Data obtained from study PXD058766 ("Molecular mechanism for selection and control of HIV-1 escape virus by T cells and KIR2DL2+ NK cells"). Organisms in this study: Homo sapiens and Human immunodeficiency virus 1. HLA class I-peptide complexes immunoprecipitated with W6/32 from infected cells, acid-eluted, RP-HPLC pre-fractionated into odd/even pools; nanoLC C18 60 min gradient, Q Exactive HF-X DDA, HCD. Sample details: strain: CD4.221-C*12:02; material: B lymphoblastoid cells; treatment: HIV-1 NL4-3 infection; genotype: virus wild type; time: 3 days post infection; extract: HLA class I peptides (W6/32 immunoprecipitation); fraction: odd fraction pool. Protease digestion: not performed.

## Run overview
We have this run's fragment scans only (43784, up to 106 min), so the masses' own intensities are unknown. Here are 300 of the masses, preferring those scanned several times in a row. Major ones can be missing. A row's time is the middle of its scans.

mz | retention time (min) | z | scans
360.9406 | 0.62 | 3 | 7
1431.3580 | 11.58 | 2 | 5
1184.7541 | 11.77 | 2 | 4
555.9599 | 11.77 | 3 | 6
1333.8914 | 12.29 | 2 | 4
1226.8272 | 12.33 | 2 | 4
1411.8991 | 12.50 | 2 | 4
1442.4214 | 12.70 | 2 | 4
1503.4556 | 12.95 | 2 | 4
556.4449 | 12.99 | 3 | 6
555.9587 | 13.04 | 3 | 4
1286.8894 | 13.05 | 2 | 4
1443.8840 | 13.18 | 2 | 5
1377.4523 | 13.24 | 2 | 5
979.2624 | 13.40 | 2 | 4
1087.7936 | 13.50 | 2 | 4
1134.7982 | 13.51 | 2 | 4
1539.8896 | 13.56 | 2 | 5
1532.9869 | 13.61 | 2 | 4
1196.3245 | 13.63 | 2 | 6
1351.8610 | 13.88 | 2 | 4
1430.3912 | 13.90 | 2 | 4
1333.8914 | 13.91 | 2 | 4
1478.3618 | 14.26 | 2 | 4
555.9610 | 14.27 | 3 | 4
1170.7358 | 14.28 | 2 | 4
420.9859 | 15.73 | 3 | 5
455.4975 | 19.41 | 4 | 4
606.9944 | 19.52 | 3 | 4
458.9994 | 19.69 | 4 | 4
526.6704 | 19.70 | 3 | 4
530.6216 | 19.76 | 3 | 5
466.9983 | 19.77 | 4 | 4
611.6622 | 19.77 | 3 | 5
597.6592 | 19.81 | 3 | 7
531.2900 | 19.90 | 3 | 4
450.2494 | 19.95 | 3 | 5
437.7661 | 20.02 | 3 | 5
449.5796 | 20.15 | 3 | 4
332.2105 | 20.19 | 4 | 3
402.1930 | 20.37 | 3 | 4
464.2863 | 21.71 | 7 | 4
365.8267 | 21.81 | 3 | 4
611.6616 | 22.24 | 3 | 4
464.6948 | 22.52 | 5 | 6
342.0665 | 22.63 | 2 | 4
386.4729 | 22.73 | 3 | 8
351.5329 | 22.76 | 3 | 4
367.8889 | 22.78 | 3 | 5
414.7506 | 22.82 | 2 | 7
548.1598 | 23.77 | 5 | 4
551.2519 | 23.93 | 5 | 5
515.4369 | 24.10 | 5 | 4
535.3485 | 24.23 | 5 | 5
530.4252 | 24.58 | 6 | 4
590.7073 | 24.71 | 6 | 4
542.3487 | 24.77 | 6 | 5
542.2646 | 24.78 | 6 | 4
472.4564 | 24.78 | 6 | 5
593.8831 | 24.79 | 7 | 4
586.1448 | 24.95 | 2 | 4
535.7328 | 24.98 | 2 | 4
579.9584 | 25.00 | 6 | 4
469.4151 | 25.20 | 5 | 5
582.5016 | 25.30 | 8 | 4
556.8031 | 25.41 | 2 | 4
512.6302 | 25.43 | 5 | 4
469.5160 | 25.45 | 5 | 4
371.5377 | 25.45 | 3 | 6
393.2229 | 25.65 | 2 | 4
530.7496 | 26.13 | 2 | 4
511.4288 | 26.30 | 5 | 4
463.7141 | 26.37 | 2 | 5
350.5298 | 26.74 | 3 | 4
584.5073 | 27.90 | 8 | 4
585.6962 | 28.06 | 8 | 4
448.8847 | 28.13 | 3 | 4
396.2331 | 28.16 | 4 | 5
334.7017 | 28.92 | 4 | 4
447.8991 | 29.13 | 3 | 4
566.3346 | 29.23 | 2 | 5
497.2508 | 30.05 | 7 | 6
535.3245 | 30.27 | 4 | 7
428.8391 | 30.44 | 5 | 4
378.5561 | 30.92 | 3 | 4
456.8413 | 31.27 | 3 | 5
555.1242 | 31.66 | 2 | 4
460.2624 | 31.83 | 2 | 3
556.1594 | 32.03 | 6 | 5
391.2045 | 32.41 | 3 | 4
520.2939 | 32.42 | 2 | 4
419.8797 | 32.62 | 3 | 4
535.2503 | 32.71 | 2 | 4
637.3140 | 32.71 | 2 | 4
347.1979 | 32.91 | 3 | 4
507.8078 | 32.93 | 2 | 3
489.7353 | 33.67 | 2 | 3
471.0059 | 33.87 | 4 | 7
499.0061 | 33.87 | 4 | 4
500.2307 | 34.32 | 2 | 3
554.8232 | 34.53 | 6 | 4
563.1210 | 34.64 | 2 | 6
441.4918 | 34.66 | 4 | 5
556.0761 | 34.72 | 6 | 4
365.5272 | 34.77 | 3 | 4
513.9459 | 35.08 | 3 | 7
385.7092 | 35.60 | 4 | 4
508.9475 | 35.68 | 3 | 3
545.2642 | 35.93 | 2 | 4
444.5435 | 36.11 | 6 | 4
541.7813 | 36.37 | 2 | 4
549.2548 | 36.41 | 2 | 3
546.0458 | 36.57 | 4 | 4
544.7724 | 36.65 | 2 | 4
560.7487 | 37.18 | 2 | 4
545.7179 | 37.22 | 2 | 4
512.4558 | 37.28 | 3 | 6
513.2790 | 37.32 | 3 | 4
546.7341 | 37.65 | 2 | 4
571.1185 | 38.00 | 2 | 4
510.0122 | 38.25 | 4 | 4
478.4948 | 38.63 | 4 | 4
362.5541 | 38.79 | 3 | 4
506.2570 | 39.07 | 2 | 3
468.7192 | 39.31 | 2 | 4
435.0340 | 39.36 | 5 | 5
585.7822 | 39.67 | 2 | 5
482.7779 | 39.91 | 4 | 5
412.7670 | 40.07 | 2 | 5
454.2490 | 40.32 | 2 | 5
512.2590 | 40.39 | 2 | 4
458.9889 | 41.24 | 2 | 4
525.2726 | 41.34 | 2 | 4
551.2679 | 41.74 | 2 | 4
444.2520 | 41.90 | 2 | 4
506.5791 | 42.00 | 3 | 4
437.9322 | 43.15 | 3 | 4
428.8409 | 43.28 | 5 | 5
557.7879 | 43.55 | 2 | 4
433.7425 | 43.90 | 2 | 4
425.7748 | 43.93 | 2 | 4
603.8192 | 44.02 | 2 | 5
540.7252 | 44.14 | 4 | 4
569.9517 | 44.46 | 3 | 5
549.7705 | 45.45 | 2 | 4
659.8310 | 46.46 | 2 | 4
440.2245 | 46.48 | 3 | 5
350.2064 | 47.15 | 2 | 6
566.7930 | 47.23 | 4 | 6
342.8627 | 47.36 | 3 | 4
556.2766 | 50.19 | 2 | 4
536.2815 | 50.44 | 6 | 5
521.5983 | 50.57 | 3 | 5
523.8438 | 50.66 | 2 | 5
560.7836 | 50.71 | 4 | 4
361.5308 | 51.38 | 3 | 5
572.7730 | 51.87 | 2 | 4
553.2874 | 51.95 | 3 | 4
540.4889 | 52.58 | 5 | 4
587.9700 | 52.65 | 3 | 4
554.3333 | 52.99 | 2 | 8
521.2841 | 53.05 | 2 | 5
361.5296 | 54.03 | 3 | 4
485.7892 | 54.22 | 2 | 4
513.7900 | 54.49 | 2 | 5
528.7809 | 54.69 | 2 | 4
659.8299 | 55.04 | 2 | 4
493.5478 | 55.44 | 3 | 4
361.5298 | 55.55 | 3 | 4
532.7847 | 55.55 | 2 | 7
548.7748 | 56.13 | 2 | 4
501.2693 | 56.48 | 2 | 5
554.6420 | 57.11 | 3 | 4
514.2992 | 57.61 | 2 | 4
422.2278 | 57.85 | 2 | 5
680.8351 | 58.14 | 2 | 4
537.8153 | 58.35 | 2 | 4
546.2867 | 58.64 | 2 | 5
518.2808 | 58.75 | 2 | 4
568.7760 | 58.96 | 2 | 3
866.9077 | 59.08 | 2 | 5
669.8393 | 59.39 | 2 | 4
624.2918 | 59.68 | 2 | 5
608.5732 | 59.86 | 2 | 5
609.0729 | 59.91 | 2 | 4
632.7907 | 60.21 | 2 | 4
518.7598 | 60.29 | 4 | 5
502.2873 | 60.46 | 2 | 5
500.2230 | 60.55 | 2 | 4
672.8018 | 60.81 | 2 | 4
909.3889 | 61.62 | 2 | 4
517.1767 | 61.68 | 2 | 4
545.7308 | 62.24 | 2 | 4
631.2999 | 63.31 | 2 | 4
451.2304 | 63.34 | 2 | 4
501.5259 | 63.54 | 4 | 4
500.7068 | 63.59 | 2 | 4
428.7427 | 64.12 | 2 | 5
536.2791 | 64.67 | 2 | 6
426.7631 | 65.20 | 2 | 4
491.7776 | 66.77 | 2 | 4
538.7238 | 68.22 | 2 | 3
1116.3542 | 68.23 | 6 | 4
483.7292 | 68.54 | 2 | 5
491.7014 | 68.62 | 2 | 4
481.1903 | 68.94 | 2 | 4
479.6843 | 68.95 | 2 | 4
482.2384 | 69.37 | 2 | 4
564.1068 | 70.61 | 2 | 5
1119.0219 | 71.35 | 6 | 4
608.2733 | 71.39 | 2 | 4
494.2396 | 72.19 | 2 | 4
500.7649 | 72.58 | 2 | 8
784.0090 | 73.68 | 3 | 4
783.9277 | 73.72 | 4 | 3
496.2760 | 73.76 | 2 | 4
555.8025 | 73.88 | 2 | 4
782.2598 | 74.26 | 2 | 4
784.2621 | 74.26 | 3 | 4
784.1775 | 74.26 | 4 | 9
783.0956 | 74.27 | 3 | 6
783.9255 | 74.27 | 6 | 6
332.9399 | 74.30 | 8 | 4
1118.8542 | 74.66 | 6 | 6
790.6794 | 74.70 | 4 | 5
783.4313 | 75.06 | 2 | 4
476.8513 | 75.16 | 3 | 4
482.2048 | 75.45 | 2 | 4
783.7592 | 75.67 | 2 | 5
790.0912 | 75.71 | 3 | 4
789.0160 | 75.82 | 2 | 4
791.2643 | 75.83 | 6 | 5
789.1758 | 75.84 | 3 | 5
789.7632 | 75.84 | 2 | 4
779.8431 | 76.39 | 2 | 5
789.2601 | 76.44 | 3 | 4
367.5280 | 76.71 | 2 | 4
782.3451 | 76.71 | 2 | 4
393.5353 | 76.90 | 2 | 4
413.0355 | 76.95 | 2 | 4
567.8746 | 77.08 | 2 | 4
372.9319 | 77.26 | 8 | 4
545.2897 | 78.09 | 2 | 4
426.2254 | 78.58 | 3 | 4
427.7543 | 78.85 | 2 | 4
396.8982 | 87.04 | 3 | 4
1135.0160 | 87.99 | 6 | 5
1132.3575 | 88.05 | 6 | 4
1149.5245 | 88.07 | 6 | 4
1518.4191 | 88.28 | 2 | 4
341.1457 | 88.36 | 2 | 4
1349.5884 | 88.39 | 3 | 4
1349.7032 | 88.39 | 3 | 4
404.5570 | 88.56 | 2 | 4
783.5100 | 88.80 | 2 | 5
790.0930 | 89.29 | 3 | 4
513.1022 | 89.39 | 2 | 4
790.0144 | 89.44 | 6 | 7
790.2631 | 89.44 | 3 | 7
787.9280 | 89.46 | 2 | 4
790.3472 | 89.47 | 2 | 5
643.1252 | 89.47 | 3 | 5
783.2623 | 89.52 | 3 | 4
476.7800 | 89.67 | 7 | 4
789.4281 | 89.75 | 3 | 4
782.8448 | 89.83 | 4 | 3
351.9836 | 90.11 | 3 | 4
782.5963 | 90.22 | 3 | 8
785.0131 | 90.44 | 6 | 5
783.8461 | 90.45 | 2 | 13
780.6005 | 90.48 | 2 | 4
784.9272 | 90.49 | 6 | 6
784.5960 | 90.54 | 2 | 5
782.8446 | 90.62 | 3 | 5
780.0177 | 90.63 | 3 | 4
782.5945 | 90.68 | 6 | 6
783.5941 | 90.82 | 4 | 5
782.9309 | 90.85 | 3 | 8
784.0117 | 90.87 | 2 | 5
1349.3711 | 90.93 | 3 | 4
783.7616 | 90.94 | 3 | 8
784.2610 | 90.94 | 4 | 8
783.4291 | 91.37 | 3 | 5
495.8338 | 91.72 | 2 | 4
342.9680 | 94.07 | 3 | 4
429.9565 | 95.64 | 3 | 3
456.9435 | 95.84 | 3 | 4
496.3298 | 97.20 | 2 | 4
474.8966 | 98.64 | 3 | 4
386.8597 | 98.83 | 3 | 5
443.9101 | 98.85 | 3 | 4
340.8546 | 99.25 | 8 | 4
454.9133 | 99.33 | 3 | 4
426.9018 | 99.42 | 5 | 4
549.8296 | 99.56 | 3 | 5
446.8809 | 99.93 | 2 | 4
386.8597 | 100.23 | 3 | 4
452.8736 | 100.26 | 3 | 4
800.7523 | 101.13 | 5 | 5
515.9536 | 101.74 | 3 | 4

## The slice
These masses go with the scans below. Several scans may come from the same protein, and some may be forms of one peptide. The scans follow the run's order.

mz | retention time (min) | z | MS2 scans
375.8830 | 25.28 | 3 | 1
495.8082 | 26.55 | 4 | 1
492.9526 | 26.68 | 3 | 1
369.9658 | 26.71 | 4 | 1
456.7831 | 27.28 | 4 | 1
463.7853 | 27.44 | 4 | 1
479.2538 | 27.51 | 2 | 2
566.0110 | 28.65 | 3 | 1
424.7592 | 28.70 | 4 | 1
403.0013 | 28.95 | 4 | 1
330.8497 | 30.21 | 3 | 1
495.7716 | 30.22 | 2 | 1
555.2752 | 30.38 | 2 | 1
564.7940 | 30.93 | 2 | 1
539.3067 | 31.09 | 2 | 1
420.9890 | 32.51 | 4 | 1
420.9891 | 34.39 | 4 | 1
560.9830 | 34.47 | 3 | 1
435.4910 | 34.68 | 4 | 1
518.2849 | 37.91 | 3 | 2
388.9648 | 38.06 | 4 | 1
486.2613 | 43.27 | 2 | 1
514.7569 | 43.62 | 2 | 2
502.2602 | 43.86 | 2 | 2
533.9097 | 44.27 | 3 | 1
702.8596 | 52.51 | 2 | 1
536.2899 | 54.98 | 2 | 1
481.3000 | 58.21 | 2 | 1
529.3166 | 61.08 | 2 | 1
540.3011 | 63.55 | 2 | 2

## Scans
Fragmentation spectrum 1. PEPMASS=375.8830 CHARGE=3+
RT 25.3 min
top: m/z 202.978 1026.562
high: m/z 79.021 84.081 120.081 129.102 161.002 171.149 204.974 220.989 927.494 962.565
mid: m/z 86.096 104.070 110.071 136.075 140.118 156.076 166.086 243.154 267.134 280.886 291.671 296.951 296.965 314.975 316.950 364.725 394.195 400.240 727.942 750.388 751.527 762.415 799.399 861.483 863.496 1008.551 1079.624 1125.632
Best candidate: VVKKM[Oxidation]KETF (prob. 99%)
From: Peroxisomal trans-2-enoyl-CoA reductase (PECR, Q9BY49)
Fragment assignments: 84.081 is immonium K-NH3; 120.081 is immonium F; 166.086 is y1; 171.149 is a2; 267.134 is y2; 799.399 is y6; 863.496 is y7-CH4SO; 927.494 is y7; 962.565 is y8-CH4SO; 1008.551 is y8-H2O; 1026.562 is y8; 1125.632 is precursor

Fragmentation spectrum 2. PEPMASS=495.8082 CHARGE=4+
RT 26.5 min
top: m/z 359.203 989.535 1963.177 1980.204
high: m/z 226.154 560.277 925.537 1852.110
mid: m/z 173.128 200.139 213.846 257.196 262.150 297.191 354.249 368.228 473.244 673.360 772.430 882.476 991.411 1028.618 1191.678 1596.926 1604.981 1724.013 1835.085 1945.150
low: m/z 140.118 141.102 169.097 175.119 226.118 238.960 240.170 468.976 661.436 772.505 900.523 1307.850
Best candidate: KKKIYKYKKVLSNPSR (prob. 99%)
From: C-Maf-inducing protein (CMIP, Q8IY22)
Fragment assignments: 175.119 is y1; 240.170 is b2-NH3; 257.196 is b2; 262.150 is y2; 359.203 is y3; 473.244 is y4; 560.277 is y5; 661.436 is b5; 673.360 is y6; 772.430 is y7; 772.505 is b6-NH3; 900.523 is y8; 1028.618 is y9; 1191.678 is y10; 1307.850 is b10; 1604.981 is b13-NH3; 1724.013 is y14; 1835.085 is y15-NH3; 1852.110 is y15; 1980.204 is precursor

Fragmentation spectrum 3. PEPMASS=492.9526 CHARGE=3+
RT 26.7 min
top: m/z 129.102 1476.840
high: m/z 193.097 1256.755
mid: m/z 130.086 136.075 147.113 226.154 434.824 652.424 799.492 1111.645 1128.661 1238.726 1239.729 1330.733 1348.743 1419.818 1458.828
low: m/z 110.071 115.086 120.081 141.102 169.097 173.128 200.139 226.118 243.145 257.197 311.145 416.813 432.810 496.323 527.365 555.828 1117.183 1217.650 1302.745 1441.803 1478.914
Best candidate: GYKNSKFHRVIK (prob. 99%)
From: Peptidyl-prolyl cis-trans isomerase B (PPIB, P23284)
Fragment assignments: 110.071 is immonium H; 120.081 is immonium F; 129.102 is y1-H2O; 130.086 is y1-NH3; 136.075 is immonium Y; 147.113 is y1; 193.097 is a2; 243.145 is int KN; 555.828 is y9-H2O++; 652.424 is y5; 799.492 is y6; 1128.661 is y9; 1217.650 is b10; 1239.729 is y10-NH3; 1256.755 is y10; 1302.745 is a11; 1330.733 is b11; 1419.818 is y11; 1476.840 is precursor

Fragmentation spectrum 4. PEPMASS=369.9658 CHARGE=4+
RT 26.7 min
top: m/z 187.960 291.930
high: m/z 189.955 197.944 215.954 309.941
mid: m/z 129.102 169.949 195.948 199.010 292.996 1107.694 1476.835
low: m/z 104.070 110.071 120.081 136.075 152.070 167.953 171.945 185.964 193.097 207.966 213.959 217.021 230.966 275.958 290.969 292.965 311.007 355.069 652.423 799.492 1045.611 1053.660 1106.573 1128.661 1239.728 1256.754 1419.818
Same neutral mass as scan 3, at another charge and at about the same time. Shared peaks include that scan's y5, y6, y9, y10 and y11.
Best candidate: GYKNSKFHRVIK (prob. 90%)
From: Peptidyl-prolyl cis-trans isomerase B (PPIB, P23284)
Fragment assignments: 110.071 is immonium H; 120.081 is immonium F; 129.102 is y1-H2O; 136.075 is immonium Y; 193.097 is a2; 652.423 is y5; 799.492 is y6; 1128.661 is y9; 1239.728 is y10-NH3; 1256.754 is y10; 1419.818 is y11; 1476.835 is precursor

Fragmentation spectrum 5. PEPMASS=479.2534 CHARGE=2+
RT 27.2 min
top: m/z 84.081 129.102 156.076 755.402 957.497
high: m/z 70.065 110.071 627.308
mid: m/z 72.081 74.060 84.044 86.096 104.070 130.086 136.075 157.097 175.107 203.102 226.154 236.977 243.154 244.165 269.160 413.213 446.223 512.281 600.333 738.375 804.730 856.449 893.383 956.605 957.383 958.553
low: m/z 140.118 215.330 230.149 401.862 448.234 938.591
Best candidate: TTKDVSGLH (prob. 99%)
From: Kinesin-like protein KIF11 (KIF11, P52732)
Fragment assignments: 72.081 is immonium V; 74.060 is a1; 84.081 is immonium K-NH3; 86.096 is immonium L/I; 110.071 is immonium H; 156.076 is y1; 175.107 is a2; 203.102 is b2; 230.149 is int TK; 269.160 is y2; 413.213 is y4; 446.223 is b4; 512.281 is y5; 627.308 is y6; 738.375 is y7-NH3; 755.402 is y7; 856.449 is y8; 957.497 is precursor

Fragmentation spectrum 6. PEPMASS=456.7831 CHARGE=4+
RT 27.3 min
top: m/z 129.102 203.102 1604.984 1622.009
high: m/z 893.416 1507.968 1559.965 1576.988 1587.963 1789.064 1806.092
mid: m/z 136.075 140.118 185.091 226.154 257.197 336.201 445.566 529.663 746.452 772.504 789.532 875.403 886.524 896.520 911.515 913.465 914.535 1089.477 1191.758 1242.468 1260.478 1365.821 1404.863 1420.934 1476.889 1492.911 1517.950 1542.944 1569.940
Best candidate: KKKIYKYKKVLSNPS (prob. 90%)
From: C-Maf-inducing protein (CMIP, Q8IY22)
Fragment assignments: 129.102 is b2++; 136.075 is immonium Y; 185.091 is y2-H2O; 203.102 is y2; 257.197 is b2; 772.504 is b6-NH3; 789.532 is b6; 1191.758 is b9-NH3; 1420.934 is b11; 1507.968 is b12; 1604.984 is b13-NH3; 1622.009 is b13

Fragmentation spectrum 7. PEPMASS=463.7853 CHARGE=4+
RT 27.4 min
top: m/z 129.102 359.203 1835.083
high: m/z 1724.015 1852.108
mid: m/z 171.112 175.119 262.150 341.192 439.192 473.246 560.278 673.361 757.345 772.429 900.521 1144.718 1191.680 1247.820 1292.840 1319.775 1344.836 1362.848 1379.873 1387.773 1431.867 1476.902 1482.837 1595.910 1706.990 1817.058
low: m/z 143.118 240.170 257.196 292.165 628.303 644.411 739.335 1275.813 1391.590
Relative to scan 2, this peptide measures about 128.09 Da lighter. Shared peaks include that scan's y3, y4, y5, y6, y7, y8, y10 and y14.
Best candidate: KKIYKYKKVLSNPSR (prob. 99%)
From: C-Maf-inducing protein (CMIP, Q8IY22)
Fragment assignments: 129.102 is b2++; 175.119 is y1; 240.170 is b2-NH3; 257.196 is b2; 262.150 is y2; 292.165 is int YK; 341.192 is y3-H2O; 359.203 is y3; 473.246 is y4; 560.278 is y5; 644.411 is b5-NH3; 673.361 is y6; 772.429 is y7; 900.521 is y8; 1191.680 is y10; 1275.813 is b10-NH3; 1292.840 is b10; 1319.775 is y11; 1362.848 is b11-NH3; 1379.873 is b11; 1482.837 is y12; 1595.910 is y13; 1706.990 is y14-NH3; 1724.015 is y14; 1852.108 is precursor

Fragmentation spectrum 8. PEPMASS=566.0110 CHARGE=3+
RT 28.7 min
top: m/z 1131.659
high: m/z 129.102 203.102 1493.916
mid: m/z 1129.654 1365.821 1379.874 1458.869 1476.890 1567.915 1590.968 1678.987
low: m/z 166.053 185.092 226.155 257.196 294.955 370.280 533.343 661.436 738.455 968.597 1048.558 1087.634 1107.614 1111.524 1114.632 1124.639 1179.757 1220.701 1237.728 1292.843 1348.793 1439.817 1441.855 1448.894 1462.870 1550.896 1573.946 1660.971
Compared with scan 6, the neutral mass is about 128.09 Da lighter. Recurring here: that scan's b2, b2++ and y2. Shifted by that mass: that scan's b6 to 661.436 (b5 here), b11 to 1292.843 (b10 here), b12 to 1379.874 (b11 here), b13 to 1493.916 (b12 here).
Best candidate: KKIYKYKKVLSNPS (prob. 99%)
From: C-Maf-inducing protein (CMIP, Q8IY22)
Fragment assignments: 129.102 is b2++; 185.092 is y2-H2O; 203.102 is y2; 257.196 is b2; 370.280 is b3; 533.343 is b4; 661.436 is b5; 738.455 is b12-H2O++; 1179.757 is b9; 1292.843 is b10; 1379.874 is b11; 1439.817 is y12; 1476.890 is b12-NH3; 1493.916 is b12; 1550.896 is y13-NH3; 1567.915 is y13; 1573.946 is b13-NH3; 1590.968 is b13

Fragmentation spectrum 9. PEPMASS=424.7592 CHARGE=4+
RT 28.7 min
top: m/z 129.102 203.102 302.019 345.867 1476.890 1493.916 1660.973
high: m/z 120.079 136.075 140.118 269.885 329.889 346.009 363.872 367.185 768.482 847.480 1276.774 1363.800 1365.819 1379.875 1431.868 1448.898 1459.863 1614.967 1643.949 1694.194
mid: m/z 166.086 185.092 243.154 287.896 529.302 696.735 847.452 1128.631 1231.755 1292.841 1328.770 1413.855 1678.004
Same neutral mass as scan 8, at another charge and at about the same time. Recurring here: that scan's b2++, b10, b11, b12 and y2.
Best candidate: KKIYKYKKVLSNPS (prob. 90%)
From: C-Maf-inducing protein (CMIP, Q8IY22)
Fragment assignments: 129.102 is b2++; 136.075 is immonium Y; 185.092 is y2-H2O; 203.102 is y2; 345.867 is y9+++; 1292.841 is b10; 1379.875 is b11; 1476.890 is b12-NH3; 1493.916 is b12

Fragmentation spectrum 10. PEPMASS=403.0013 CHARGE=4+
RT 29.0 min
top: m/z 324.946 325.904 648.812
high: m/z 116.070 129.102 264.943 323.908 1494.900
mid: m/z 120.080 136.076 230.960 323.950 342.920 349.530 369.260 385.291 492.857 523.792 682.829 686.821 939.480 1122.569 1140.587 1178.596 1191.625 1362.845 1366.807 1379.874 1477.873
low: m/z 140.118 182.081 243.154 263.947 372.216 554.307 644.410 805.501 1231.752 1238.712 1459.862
Relative to scan 9, the neutral mass is about 87.03 Da lighter. The peaks in common include scan 9's b2++ and b11. Shifted by that mass: that scan's y2 to 116.070 (y1 here).
Best candidate: KKIYKYKKVLSNP (prob. 90%)
From: C-Maf-inducing protein (CMIP, Q8IY22)
Fragment assignments: 116.070 is y1; 129.102 is b2++; 136.076 is immonium Y; 644.410 is b5-NH3; 1362.845 is b11-NH3; 1379.874 is b11

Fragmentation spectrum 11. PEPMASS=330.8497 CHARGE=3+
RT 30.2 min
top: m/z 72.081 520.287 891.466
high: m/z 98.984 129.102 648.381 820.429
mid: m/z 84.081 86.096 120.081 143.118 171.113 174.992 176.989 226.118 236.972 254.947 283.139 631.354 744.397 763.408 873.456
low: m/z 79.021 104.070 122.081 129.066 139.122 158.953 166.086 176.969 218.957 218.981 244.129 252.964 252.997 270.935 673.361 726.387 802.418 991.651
Best candidate: VAGDKPRTF (prob. 99%)
From: Immunoglobulin mu Fc receptor (FCMR, O60667)
Fragment assignments: 72.081 is immonium V; 84.081 is immonium K-NH3; 120.081 is immonium F; 129.066 is int AG; 143.118 is a2; 166.086 is y1; 171.113 is b2; 244.129 is int DK; 520.287 is y4; 631.354 is y5-NH3; 648.381 is y5; 763.408 is y6; 802.418 is y7-H2O; 820.429 is y7; 873.456 is y8-H2O; 891.466 is y8

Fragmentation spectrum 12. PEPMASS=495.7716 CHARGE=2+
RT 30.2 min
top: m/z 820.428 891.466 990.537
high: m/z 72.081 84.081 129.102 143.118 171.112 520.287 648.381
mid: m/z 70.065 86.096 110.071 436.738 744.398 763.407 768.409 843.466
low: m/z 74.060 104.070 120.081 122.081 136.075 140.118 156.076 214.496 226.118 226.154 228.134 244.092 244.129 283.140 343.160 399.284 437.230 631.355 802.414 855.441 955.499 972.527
Same neutral mass as scan 11, in a different charge state and at about the same time. The peaks in common include scan 11's b2, y4, y5, y6, y7 and y8.
Best candidate: VAGDKPRTF (prob. 99%)
From: Immunoglobulin mu Fc receptor (FCMR, O60667)
Fragment assignments: 70.065 is immonium P; 72.081 is immonium V; 74.060 is immonium T; 84.081 is immonium K-NH3; 120.081 is immonium F; 143.118 is a2; 171.112 is b2; 226.154 is int KP; 228.134 is b3; 244.092 is int AGD; 244.129 is int DK; 343.160 is b4; 437.230 is y8-H2O++; 520.287 is y4; 631.355 is y5-NH3; 648.381 is y5; 763.407 is y6; 802.414 is y7-H2O; 820.428 is y7; 891.466 is y8; 990.537 is precursor

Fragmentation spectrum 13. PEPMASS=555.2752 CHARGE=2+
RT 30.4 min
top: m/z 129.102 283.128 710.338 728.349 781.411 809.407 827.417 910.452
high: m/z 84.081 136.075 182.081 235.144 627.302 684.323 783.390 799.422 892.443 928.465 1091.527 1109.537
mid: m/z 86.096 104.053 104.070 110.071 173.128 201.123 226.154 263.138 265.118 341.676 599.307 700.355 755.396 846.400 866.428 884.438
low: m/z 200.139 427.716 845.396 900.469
Best candidate: MTRTHTVTY (prob. 99%)
From: Armadillo repeat-containing X-linked protein 5 (ARMCX5, Q6P1M9)
Fragment assignments: 104.053 is immonium M; 110.071 is immonium H; 136.075 is immonium Y; 173.128 is int TV-CO; 182.081 is y1; 201.123 is int TV; 265.118 is y2-H2O; 283.128 is y2; 599.307 is a5; 627.302 is b5; 700.355 is a6; 710.338 is b6-H2O; 728.349 is b6; 799.422 is a7; 809.407 is b7-H2O; 827.417 is b7; 900.469 is a8; 910.452 is b8-H2O; 928.465 is b8; 1109.537 is precursor

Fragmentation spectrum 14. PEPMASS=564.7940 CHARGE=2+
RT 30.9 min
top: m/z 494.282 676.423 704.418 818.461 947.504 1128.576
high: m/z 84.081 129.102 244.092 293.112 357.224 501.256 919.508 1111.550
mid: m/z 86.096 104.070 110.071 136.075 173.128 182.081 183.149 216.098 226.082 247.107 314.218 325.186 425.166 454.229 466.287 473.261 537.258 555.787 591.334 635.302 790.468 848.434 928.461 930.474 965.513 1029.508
Best candidate: VTRHPINEY (prob. 99%)
From: Sortilin-related receptor (SORL1, Q92673)
Fragment assignments: 86.096 is immonium L/I; 110.071 is immonium H; 136.075 is immonium Y; 173.128 is a2; 182.081 is y1; 216.098 is int NE-CO; 226.082 is int NE-H2O; 244.092 is int NE; 293.112 is y2-H2O; 325.186 is int PIN; 357.224 is b3; 425.166 is y3; 454.229 is int PINE; 466.287 is a4; 494.282 is b4; 555.787 is precursor-H2O++; 591.334 is b5; 635.302 is y5; 676.423 is a6; 704.418 is b6; 790.468 is a7; 818.461 is b7; 919.508 is a8; 928.461 is y7; 930.474 is b8-NH3; 947.504 is b8; 1029.508 is y8; 1128.576 is precursor

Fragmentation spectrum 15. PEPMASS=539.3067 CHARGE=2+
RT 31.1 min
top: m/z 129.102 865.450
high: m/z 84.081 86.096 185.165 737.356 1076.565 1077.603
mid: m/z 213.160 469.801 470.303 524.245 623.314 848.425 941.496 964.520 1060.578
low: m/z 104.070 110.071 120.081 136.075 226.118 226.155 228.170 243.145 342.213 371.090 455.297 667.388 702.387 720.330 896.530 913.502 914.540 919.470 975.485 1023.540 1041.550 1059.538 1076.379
Best candidate: IVKNVGREY (prob. 99%)
From: Pre-mRNA cleavage complex 2 protein Pcf11 (PCF11, O94913)
Fragment assignments: 84.081 is immonium K-NH3; 86.096 is immonium L/I; 136.075 is immonium Y; 185.165 is a2; 213.160 is b2; 228.170 is int VK; 243.145 is int KN; 342.213 is int VKN; 455.297 is b4; 524.245 is y4; 623.314 is y5; 720.330 is y6-NH3; 737.356 is y6; 848.425 is y7-NH3; 865.450 is y7; 896.530 is b8; 964.520 is y8; 1077.603 is precursor

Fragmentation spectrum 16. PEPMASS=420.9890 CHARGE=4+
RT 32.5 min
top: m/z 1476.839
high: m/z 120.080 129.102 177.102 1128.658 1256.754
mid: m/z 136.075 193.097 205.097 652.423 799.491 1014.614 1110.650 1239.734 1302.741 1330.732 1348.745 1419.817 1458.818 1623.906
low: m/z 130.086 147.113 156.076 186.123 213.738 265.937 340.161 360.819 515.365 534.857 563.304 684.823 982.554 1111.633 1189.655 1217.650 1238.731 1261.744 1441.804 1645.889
Compared with scan 3, this peptide measures about 204.09 Da heavier. Shared peaks include that scan's y1, y5, y6, y9, y10 and y11.
Best candidate: GFGYKNSKFHRVIK (prob. 99%)
From: Peptidyl-prolyl cis-trans isomerase B (PPIB, P23284)
Fragment assignments: 120.080 is immonium F; 129.102 is y1-H2O; 130.086 is y1-NH3; 136.075 is immonium Y; 147.113 is y1; 177.102 is a2; 205.097 is b2; 515.365 is y4; 652.423 is y5; 799.491 is y6; 1014.614 is y8; 1110.650 is y9-H2O; 1111.633 is y9-NH3; 1128.658 is y9; 1239.734 is y10-NH3; 1256.754 is y10; 1419.817 is y11; 1458.818 is y12-H2O; 1476.839 is y12; 1623.906 is y13

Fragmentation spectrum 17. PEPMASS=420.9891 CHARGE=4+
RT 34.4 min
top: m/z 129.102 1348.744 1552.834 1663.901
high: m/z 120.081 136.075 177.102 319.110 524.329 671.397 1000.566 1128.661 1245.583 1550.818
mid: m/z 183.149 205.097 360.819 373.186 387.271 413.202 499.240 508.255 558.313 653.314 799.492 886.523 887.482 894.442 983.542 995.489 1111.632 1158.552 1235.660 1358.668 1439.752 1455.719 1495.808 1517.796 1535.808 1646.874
Best candidate: KGFGYKNSKFHRVI (prob. 99%)
From: Peptidyl-prolyl cis-trans isomerase B (PPIB, P23284)
Fragment assignments: 120.081 is immonium F; 136.075 is immonium Y; 177.102 is int GF-CO; 205.097 is int GF; 373.186 is b4-NH3; 387.271 is y3; 524.329 is y4; 671.397 is y5; 799.492 is y6; 886.523 is y7; 983.542 is y8-NH3; 1000.566 is y8; 1111.632 is y9-NH3; 1128.661 is y9; 1348.744 is y11; 1495.808 is y12; 1535.808 is y13-NH3; 1552.834 is y13

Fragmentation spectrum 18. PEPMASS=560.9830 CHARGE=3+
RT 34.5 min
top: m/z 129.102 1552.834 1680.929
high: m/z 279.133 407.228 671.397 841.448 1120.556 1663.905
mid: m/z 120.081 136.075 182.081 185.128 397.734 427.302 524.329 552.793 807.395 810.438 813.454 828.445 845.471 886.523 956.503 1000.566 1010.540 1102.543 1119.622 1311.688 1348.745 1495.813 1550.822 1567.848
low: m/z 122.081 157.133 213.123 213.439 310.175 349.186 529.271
Same neutral mass as scan 17, at another charge and at about the same time. Shared peaks include that scan's y4, y5, y7, y8, y11, y12 and y13.
Best candidate: KGFGYKNSKFHRVI (prob. 99%)
From: Peptidyl-prolyl cis-trans isomerase B (PPIB, P23284)
Fragment assignments: 120.081 is immonium F; 136.075 is immonium Y; 349.186 is int GYK; 524.329 is y4; 671.397 is y5; 886.523 is y7; 1000.566 is y8; 1010.540 is b9; 1348.745 is y11; 1495.813 is y12; 1552.834 is y13; 1680.929 is precursor

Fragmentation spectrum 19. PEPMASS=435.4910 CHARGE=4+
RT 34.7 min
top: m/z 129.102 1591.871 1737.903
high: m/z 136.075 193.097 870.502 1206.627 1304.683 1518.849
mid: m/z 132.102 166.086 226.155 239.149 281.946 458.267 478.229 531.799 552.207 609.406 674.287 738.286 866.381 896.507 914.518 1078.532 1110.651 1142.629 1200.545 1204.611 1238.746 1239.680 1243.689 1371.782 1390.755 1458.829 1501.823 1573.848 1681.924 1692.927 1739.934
Against scan 3, the neutral mass is about 262.10 Da heavier. Shifted by that mass: scan 3's y5 to 914.518 (y7 here), y9 to 1390.755 (y11 here), y10 to 1518.849 (y12 here), y11 to 1681.924 (y13 here).
Best candidate: GYKNSKFHRVIKDF (prob. 90%)
From: Peptidyl-prolyl cis-trans isomerase B (PPIB, P23284)
Fragment assignments: 136.075 is immonium Y; 166.086 is y1; 193.097 is a2; 458.267 is int KNSK; 896.507 is y7-H2O; 914.518 is y7; 1390.755 is y11; 1458.829 is b12; 1501.823 is y12-NH3; 1518.849 is y12; 1573.848 is b13; 1681.924 is y13

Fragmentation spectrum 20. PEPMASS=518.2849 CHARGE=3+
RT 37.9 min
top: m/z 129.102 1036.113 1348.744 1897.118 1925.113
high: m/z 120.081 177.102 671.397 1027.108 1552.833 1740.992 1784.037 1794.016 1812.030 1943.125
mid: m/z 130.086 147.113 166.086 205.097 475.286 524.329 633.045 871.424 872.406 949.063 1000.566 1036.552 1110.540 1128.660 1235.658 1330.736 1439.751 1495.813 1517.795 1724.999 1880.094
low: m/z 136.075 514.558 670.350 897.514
Relative to scan 16, this peptide measures about 128.09 Da lighter. Shared peaks include scan 16's b2. Moved by the same mass: that scan's y5 to 524.329 (y4 here), y6 to 671.397 (y5 here), y9 to 1000.566 (y8 here), y10 to 1128.660 (y9 here), y12 to 1348.744 (y11 here).
Best candidate: GFGYKNSKFHRVI (prob. 99%)
From: Peptidyl-prolyl cis-trans isomerase B (PPIB, P23284)
Fragment assignments: 120.081 is immonium F; 136.075 is immonium Y; 177.102 is a2; 205.097 is b2; 524.329 is y4; 671.397 is y5; 1000.566 is y8; 1128.660 is y9; 1330.736 is y11-H2O; 1348.744 is y11; 1495.813 is y12; 1552.833 is precursor

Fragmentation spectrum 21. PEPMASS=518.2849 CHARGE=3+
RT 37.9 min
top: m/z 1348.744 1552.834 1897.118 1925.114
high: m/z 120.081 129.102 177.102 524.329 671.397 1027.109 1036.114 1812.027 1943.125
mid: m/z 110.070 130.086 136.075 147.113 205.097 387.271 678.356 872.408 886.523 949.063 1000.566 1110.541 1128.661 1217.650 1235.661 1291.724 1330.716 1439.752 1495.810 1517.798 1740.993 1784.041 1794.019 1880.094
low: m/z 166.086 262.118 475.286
The same precursor as scan 20 and at about the same time. Recurring here: that scan's b2, y4, y5, y8, y9, y11 and y12.
Best candidate: GFGYKNSKFHRVI (prob. 99%)
From: Peptidyl-prolyl cis-trans isomerase B (PPIB, P23284)
Fragment assignments: 110.070 is immonium H; 120.081 is immonium F; 136.075 is immonium Y; 177.102 is a2; 205.097 is b2; 262.118 is b3; 387.271 is y3; 524.329 is y4; 671.397 is y5; 886.523 is y7; 1000.566 is y8; 1128.661 is y9; 1291.724 is y10; 1348.744 is y11; 1495.810 is y12; 1552.834 is precursor

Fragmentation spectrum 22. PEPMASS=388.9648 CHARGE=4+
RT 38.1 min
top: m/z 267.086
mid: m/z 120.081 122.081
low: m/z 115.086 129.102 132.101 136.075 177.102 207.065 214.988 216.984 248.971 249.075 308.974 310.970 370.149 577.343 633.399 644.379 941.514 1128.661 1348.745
Best candidate: GFGYKNSKFHRVI (prob. 90%)
From: Peptidyl-prolyl cis-trans isomerase B (PPIB, P23284)
Fragment assignments: 120.081 is immonium F; 132.101 is y1; 136.075 is immonium Y; 177.102 is a2; 1128.661 is y9; 1348.745 is y11

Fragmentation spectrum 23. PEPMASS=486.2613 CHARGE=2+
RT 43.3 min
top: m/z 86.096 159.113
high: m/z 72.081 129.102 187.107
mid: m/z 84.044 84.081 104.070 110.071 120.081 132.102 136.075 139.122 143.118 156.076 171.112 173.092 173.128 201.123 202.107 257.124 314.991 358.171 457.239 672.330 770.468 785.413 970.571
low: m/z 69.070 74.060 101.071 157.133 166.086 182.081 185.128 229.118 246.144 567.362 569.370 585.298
Best candidate: SVISQVTTH (prob. 99%)
From: Leucine--tRNA ligase, mitochondrial (LARS2, Q15031)
Fragment assignments: 72.081 is immonium V; 74.060 is immonium T; 84.044 is immonium Q-NH3; 86.096 is immonium L/I; 101.071 is immonium Q; 110.071 is immonium H; 156.076 is y1; 159.113 is a2; 173.128 is int IS-CO; 187.107 is b2; 201.123 is int IS; 257.124 is y2; 358.171 is y3; 457.239 is y4; 585.298 is y5; 672.330 is y6; 785.413 is y7

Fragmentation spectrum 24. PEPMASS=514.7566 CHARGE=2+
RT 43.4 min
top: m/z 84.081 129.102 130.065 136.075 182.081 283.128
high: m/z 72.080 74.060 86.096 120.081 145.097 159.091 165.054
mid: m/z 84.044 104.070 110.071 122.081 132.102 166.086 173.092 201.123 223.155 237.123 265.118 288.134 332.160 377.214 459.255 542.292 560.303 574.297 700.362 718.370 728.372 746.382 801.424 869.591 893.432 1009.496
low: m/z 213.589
Best candidate: TAKSATWTY (prob. 99%)
From: Tumor protein p73 (TP73, O15350) (or a close relative)
Fragment assignments: 74.060 is a1; 84.081 is immonium K-NH3; 136.075 is immonium Y; 145.097 is a2; 159.091 is immonium W; 173.092 is b2; 182.081 is y1; 265.118 is y2-H2O; 283.128 is y2; 288.134 is int TW; 459.255 is b5; 542.292 is b6-H2O; 560.303 is b6; 728.372 is b7-H2O; 746.382 is b7

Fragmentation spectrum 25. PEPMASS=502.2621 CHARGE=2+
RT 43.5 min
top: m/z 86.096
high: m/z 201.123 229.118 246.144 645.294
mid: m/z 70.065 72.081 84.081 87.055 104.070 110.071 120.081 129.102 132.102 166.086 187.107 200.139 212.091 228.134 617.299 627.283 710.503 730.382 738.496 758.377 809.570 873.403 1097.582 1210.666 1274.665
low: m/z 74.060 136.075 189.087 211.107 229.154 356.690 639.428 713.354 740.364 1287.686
Best candidate: SARDNTINL (prob. 90%)
From: Actin-related protein 2/3 complex subunit 2 (ARPC2, O15144)
Fragment assignments: 74.060 is immonium T; 86.096 is immonium L/I; 87.055 is immonium N; 132.102 is y1; 228.134 is y2-H2O; 229.118 is y2-NH3; 246.144 is y2; 617.299 is a6; 627.283 is b6-H2O; 645.294 is b6; 730.382 is a7; 740.364 is b7-H2O; 758.377 is b7

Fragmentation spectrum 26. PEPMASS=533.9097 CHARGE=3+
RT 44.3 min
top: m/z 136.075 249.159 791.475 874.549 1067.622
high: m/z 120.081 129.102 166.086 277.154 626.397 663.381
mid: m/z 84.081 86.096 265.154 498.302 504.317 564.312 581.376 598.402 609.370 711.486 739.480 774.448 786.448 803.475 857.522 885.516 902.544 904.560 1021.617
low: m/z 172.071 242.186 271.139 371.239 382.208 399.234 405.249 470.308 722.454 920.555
Best candidate: unassigned
Part of the spectrum fits: YLKVKGNVF/2 at m/z 534.32, with 166.086 is y1; 265.154 is y2; 277.154 is b2; 405.249 is b3; 504.317 is b4; 564.312 is y5; 663.381 is y6; 791.475 is y7; 803.475 is b7; 902.544 is b8; 904.560 is y8

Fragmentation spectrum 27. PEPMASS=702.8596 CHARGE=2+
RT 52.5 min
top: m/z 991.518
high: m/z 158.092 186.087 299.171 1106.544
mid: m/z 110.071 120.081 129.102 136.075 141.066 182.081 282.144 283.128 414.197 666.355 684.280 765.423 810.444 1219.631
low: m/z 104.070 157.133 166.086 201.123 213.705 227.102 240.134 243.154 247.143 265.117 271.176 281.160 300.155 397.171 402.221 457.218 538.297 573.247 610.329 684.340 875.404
Best candidate: NAIDPEVQRVTY (prob. 99%)
From: Testin (TES, Q9UGI8)
Fragment assignments: 136.075 is immonium Y; 158.092 is a2; 182.081 is y1; 186.087 is b2; 201.123 is int VT; 227.102 is int PE; 265.117 is y2-H2O; 271.176 is a3; 281.160 is b3-H2O; 282.144 is b3-NH3; 283.128 is y2; 299.171 is b3; 300.155 is int AID; 397.171 is b4-NH3; 414.197 is b4; 538.297 is y4; 610.329 is int PEVQR; 666.355 is y5; 765.423 is y6; 991.518 is y8; 1106.544 is y9; 1219.631 is y10

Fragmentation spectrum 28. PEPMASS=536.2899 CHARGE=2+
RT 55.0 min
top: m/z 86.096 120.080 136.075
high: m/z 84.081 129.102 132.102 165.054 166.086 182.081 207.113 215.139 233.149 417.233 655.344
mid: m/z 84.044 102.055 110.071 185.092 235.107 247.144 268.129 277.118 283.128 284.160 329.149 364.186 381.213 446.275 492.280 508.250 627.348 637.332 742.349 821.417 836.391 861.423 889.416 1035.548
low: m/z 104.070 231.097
Best candidate: KSYLYPSTL (prob. 99%)
From: Kinesin-like protein KIF11 (KIF11, P52732)
Fragment assignments: 84.081 is immonium K-NH3; 86.096 is immonium L/I; 132.102 is y1; 136.075 is immonium Y; 185.092 is int PS; 215.139 is y2-H2O; 233.149 is y2; 364.186 is int SYL; 417.233 is y4; 492.280 is b4; 627.348 is a5; 637.332 is b5-H2O; 655.344 is b5; 821.417 is b7-H2O

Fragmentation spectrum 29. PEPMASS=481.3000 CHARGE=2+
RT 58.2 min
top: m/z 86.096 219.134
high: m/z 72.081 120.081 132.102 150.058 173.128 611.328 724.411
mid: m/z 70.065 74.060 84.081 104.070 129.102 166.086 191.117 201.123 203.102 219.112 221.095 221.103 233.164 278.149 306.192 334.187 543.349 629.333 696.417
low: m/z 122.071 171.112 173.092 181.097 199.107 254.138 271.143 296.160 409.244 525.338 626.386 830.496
Best candidate: SIKITTVSL (prob. 99%)
From: Sortilin-related receptor (SORL1, Q92673)
Fragment assignments: 72.081 is immonium V; 74.060 is immonium T; 84.081 is immonium K-NH3; 86.096 is immonium L/I; 132.102 is y1; 173.128 is a2; 201.123 is b2; 203.102 is int TT; 219.134 is y2; 525.338 is b5-H2O; 543.349 is b5; 626.386 is b6-H2O; 830.496 is b8

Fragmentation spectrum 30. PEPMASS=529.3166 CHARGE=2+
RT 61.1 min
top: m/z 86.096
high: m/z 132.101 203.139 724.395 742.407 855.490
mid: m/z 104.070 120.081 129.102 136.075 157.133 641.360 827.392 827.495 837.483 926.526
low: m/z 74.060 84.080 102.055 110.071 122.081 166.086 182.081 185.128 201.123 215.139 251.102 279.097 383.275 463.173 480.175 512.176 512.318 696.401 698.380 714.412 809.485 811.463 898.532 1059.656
Best candidate: RIIEETLAL (prob. 99%)
From: Actin-related protein 2/3 complex subunit 2 (ARPC2, O15144)
Fragment assignments: 74.060 is immonium T; 86.096 is immonium L/I; 102.055 is immonium E; 132.101 is y1; 185.128 is y2-H2O; 203.139 is y2; 215.139 is int TL; 383.275 is b3; 512.318 is b4; 641.360 is b5; 714.412 is a6; 724.395 is b6-H2O; 742.407 is b6; 827.495 is a7; 837.483 is b7-H2O; 855.490 is b7; 898.532 is a8; 926.526 is b8

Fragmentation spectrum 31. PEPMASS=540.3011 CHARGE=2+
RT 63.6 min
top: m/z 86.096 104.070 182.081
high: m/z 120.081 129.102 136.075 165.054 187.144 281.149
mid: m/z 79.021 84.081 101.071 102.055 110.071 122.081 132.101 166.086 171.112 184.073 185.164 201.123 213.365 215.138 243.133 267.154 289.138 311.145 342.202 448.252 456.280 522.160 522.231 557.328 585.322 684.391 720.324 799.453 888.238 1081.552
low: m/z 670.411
Best candidate: TIKDVLEVY (prob. 99%)
From: Serine palmitoyltransferase 3 (SPTLC3, Q9NUV7)
Fragment assignments: 84.081 is immonium K-NH3; 86.096 is immonium L/I; 102.055 is immonium E; 136.075 is immonium Y; 182.081 is y1; 187.144 is a2; 215.138 is b2; 243.133 is int LE; 281.149 is y2; 342.202 is int VLE; 456.280 is int IKDV; 557.328 is b5; 670.411 is b6; 799.453 is b7

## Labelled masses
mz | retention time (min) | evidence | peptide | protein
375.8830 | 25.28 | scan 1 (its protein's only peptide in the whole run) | VVKKM[Oxidation]KETF | PECR (rests on one peptide)
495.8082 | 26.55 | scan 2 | KKKIYKYKKVLSNPSR | CMIP
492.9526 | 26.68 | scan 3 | GYKNSKFHRVIK | PPIB
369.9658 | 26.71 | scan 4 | GYKNSKFHRVIK | PPIB
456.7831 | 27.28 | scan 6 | KKKIYKYKKVLSNPS | CMIP
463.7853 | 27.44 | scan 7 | KKIYKYKKVLSNPSR | CMIP
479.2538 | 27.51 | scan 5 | TTKDVSGLH | KIF11
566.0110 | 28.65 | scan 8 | KKIYKYKKVLSNPS | CMIP
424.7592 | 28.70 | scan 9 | KKIYKYKKVLSNPS | CMIP
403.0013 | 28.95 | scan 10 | KKIYKYKKVLSNP | CMIP
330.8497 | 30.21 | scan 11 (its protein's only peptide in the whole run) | VAGDKPRTF | FCMR (rests on one peptide)
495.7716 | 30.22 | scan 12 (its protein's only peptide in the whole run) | VAGDKPRTF | FCMR (rests on one peptide)
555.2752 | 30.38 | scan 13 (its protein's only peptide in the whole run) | MTRTHTVTY | ARMCX5 (rests on one peptide)
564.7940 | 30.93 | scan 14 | VTRHPINEY | SORL1
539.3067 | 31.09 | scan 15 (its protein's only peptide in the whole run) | IVKNVGREY | PCF11 (rests on one peptide)
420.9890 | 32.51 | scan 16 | GFGYKNSKFHRVIK | PPIB
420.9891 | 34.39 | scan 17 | KGFGYKNSKFHRVI | PPIB
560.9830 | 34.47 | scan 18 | KGFGYKNSKFHRVI | PPIB
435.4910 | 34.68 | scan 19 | GYKNSKFHRVIKDF | PPIB
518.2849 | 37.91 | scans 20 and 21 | GFGYKNSKFHRVI | PPIB
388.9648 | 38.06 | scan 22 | GFGYKNSKFHRVI | PPIB
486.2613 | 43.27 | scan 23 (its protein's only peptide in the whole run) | SVISQVTTH | LARS2 (rests on one peptide)
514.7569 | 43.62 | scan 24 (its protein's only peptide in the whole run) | TAKSATWTY | TP73 (or a close relative) (rests on one peptide)
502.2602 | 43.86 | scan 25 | SARDNTINL | ARPC2
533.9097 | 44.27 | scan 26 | no label | -
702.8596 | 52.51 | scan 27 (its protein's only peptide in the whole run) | NAIDPEVQRVTY | TES (rests on one peptide)
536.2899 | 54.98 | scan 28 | KSYLYPSTL | KIF11
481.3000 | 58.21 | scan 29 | SIKITTVSL | SORL1
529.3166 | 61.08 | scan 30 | RIIEETLAL | ARPC2
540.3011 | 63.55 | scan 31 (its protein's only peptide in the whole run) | TIKDVLEVY | SPTLC3 (rests on one peptide)

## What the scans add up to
- Scans 2, 6, 7, 8, 9 and 10: 5 peptides of C-Maf-inducing protein (CMIP, Q8IY22). These scans cover residues 159-174 of its 773 residues.
- Scans 3, 4, 16, 17, 18, 19, 20, 21 and 22: 5 peptides of Peptidyl-prolyl cis-trans isomerase B (PPIB, P23284). These scans cover residues 84-100 of its 216 residues.
- Scans 5 and 28: 2 peptides of Kinesin-like protein KIF11 (KIF11, P52732). These scans cover residues 506-514 and 930-938 of its 1056 residues.
- Scans 14 and 29: 2 peptides of Sortilin-related receptor (SORL1, Q92673). These scans cover residues 341-349 and 2016-2024 of its 2214 residues.
- Scans 25 and 30: 2 peptides of Actin-related protein 2/3 complex subunit 2 (ARPC2, O15144). These scans cover residues 9-17 and 235-243 of its 300 residues.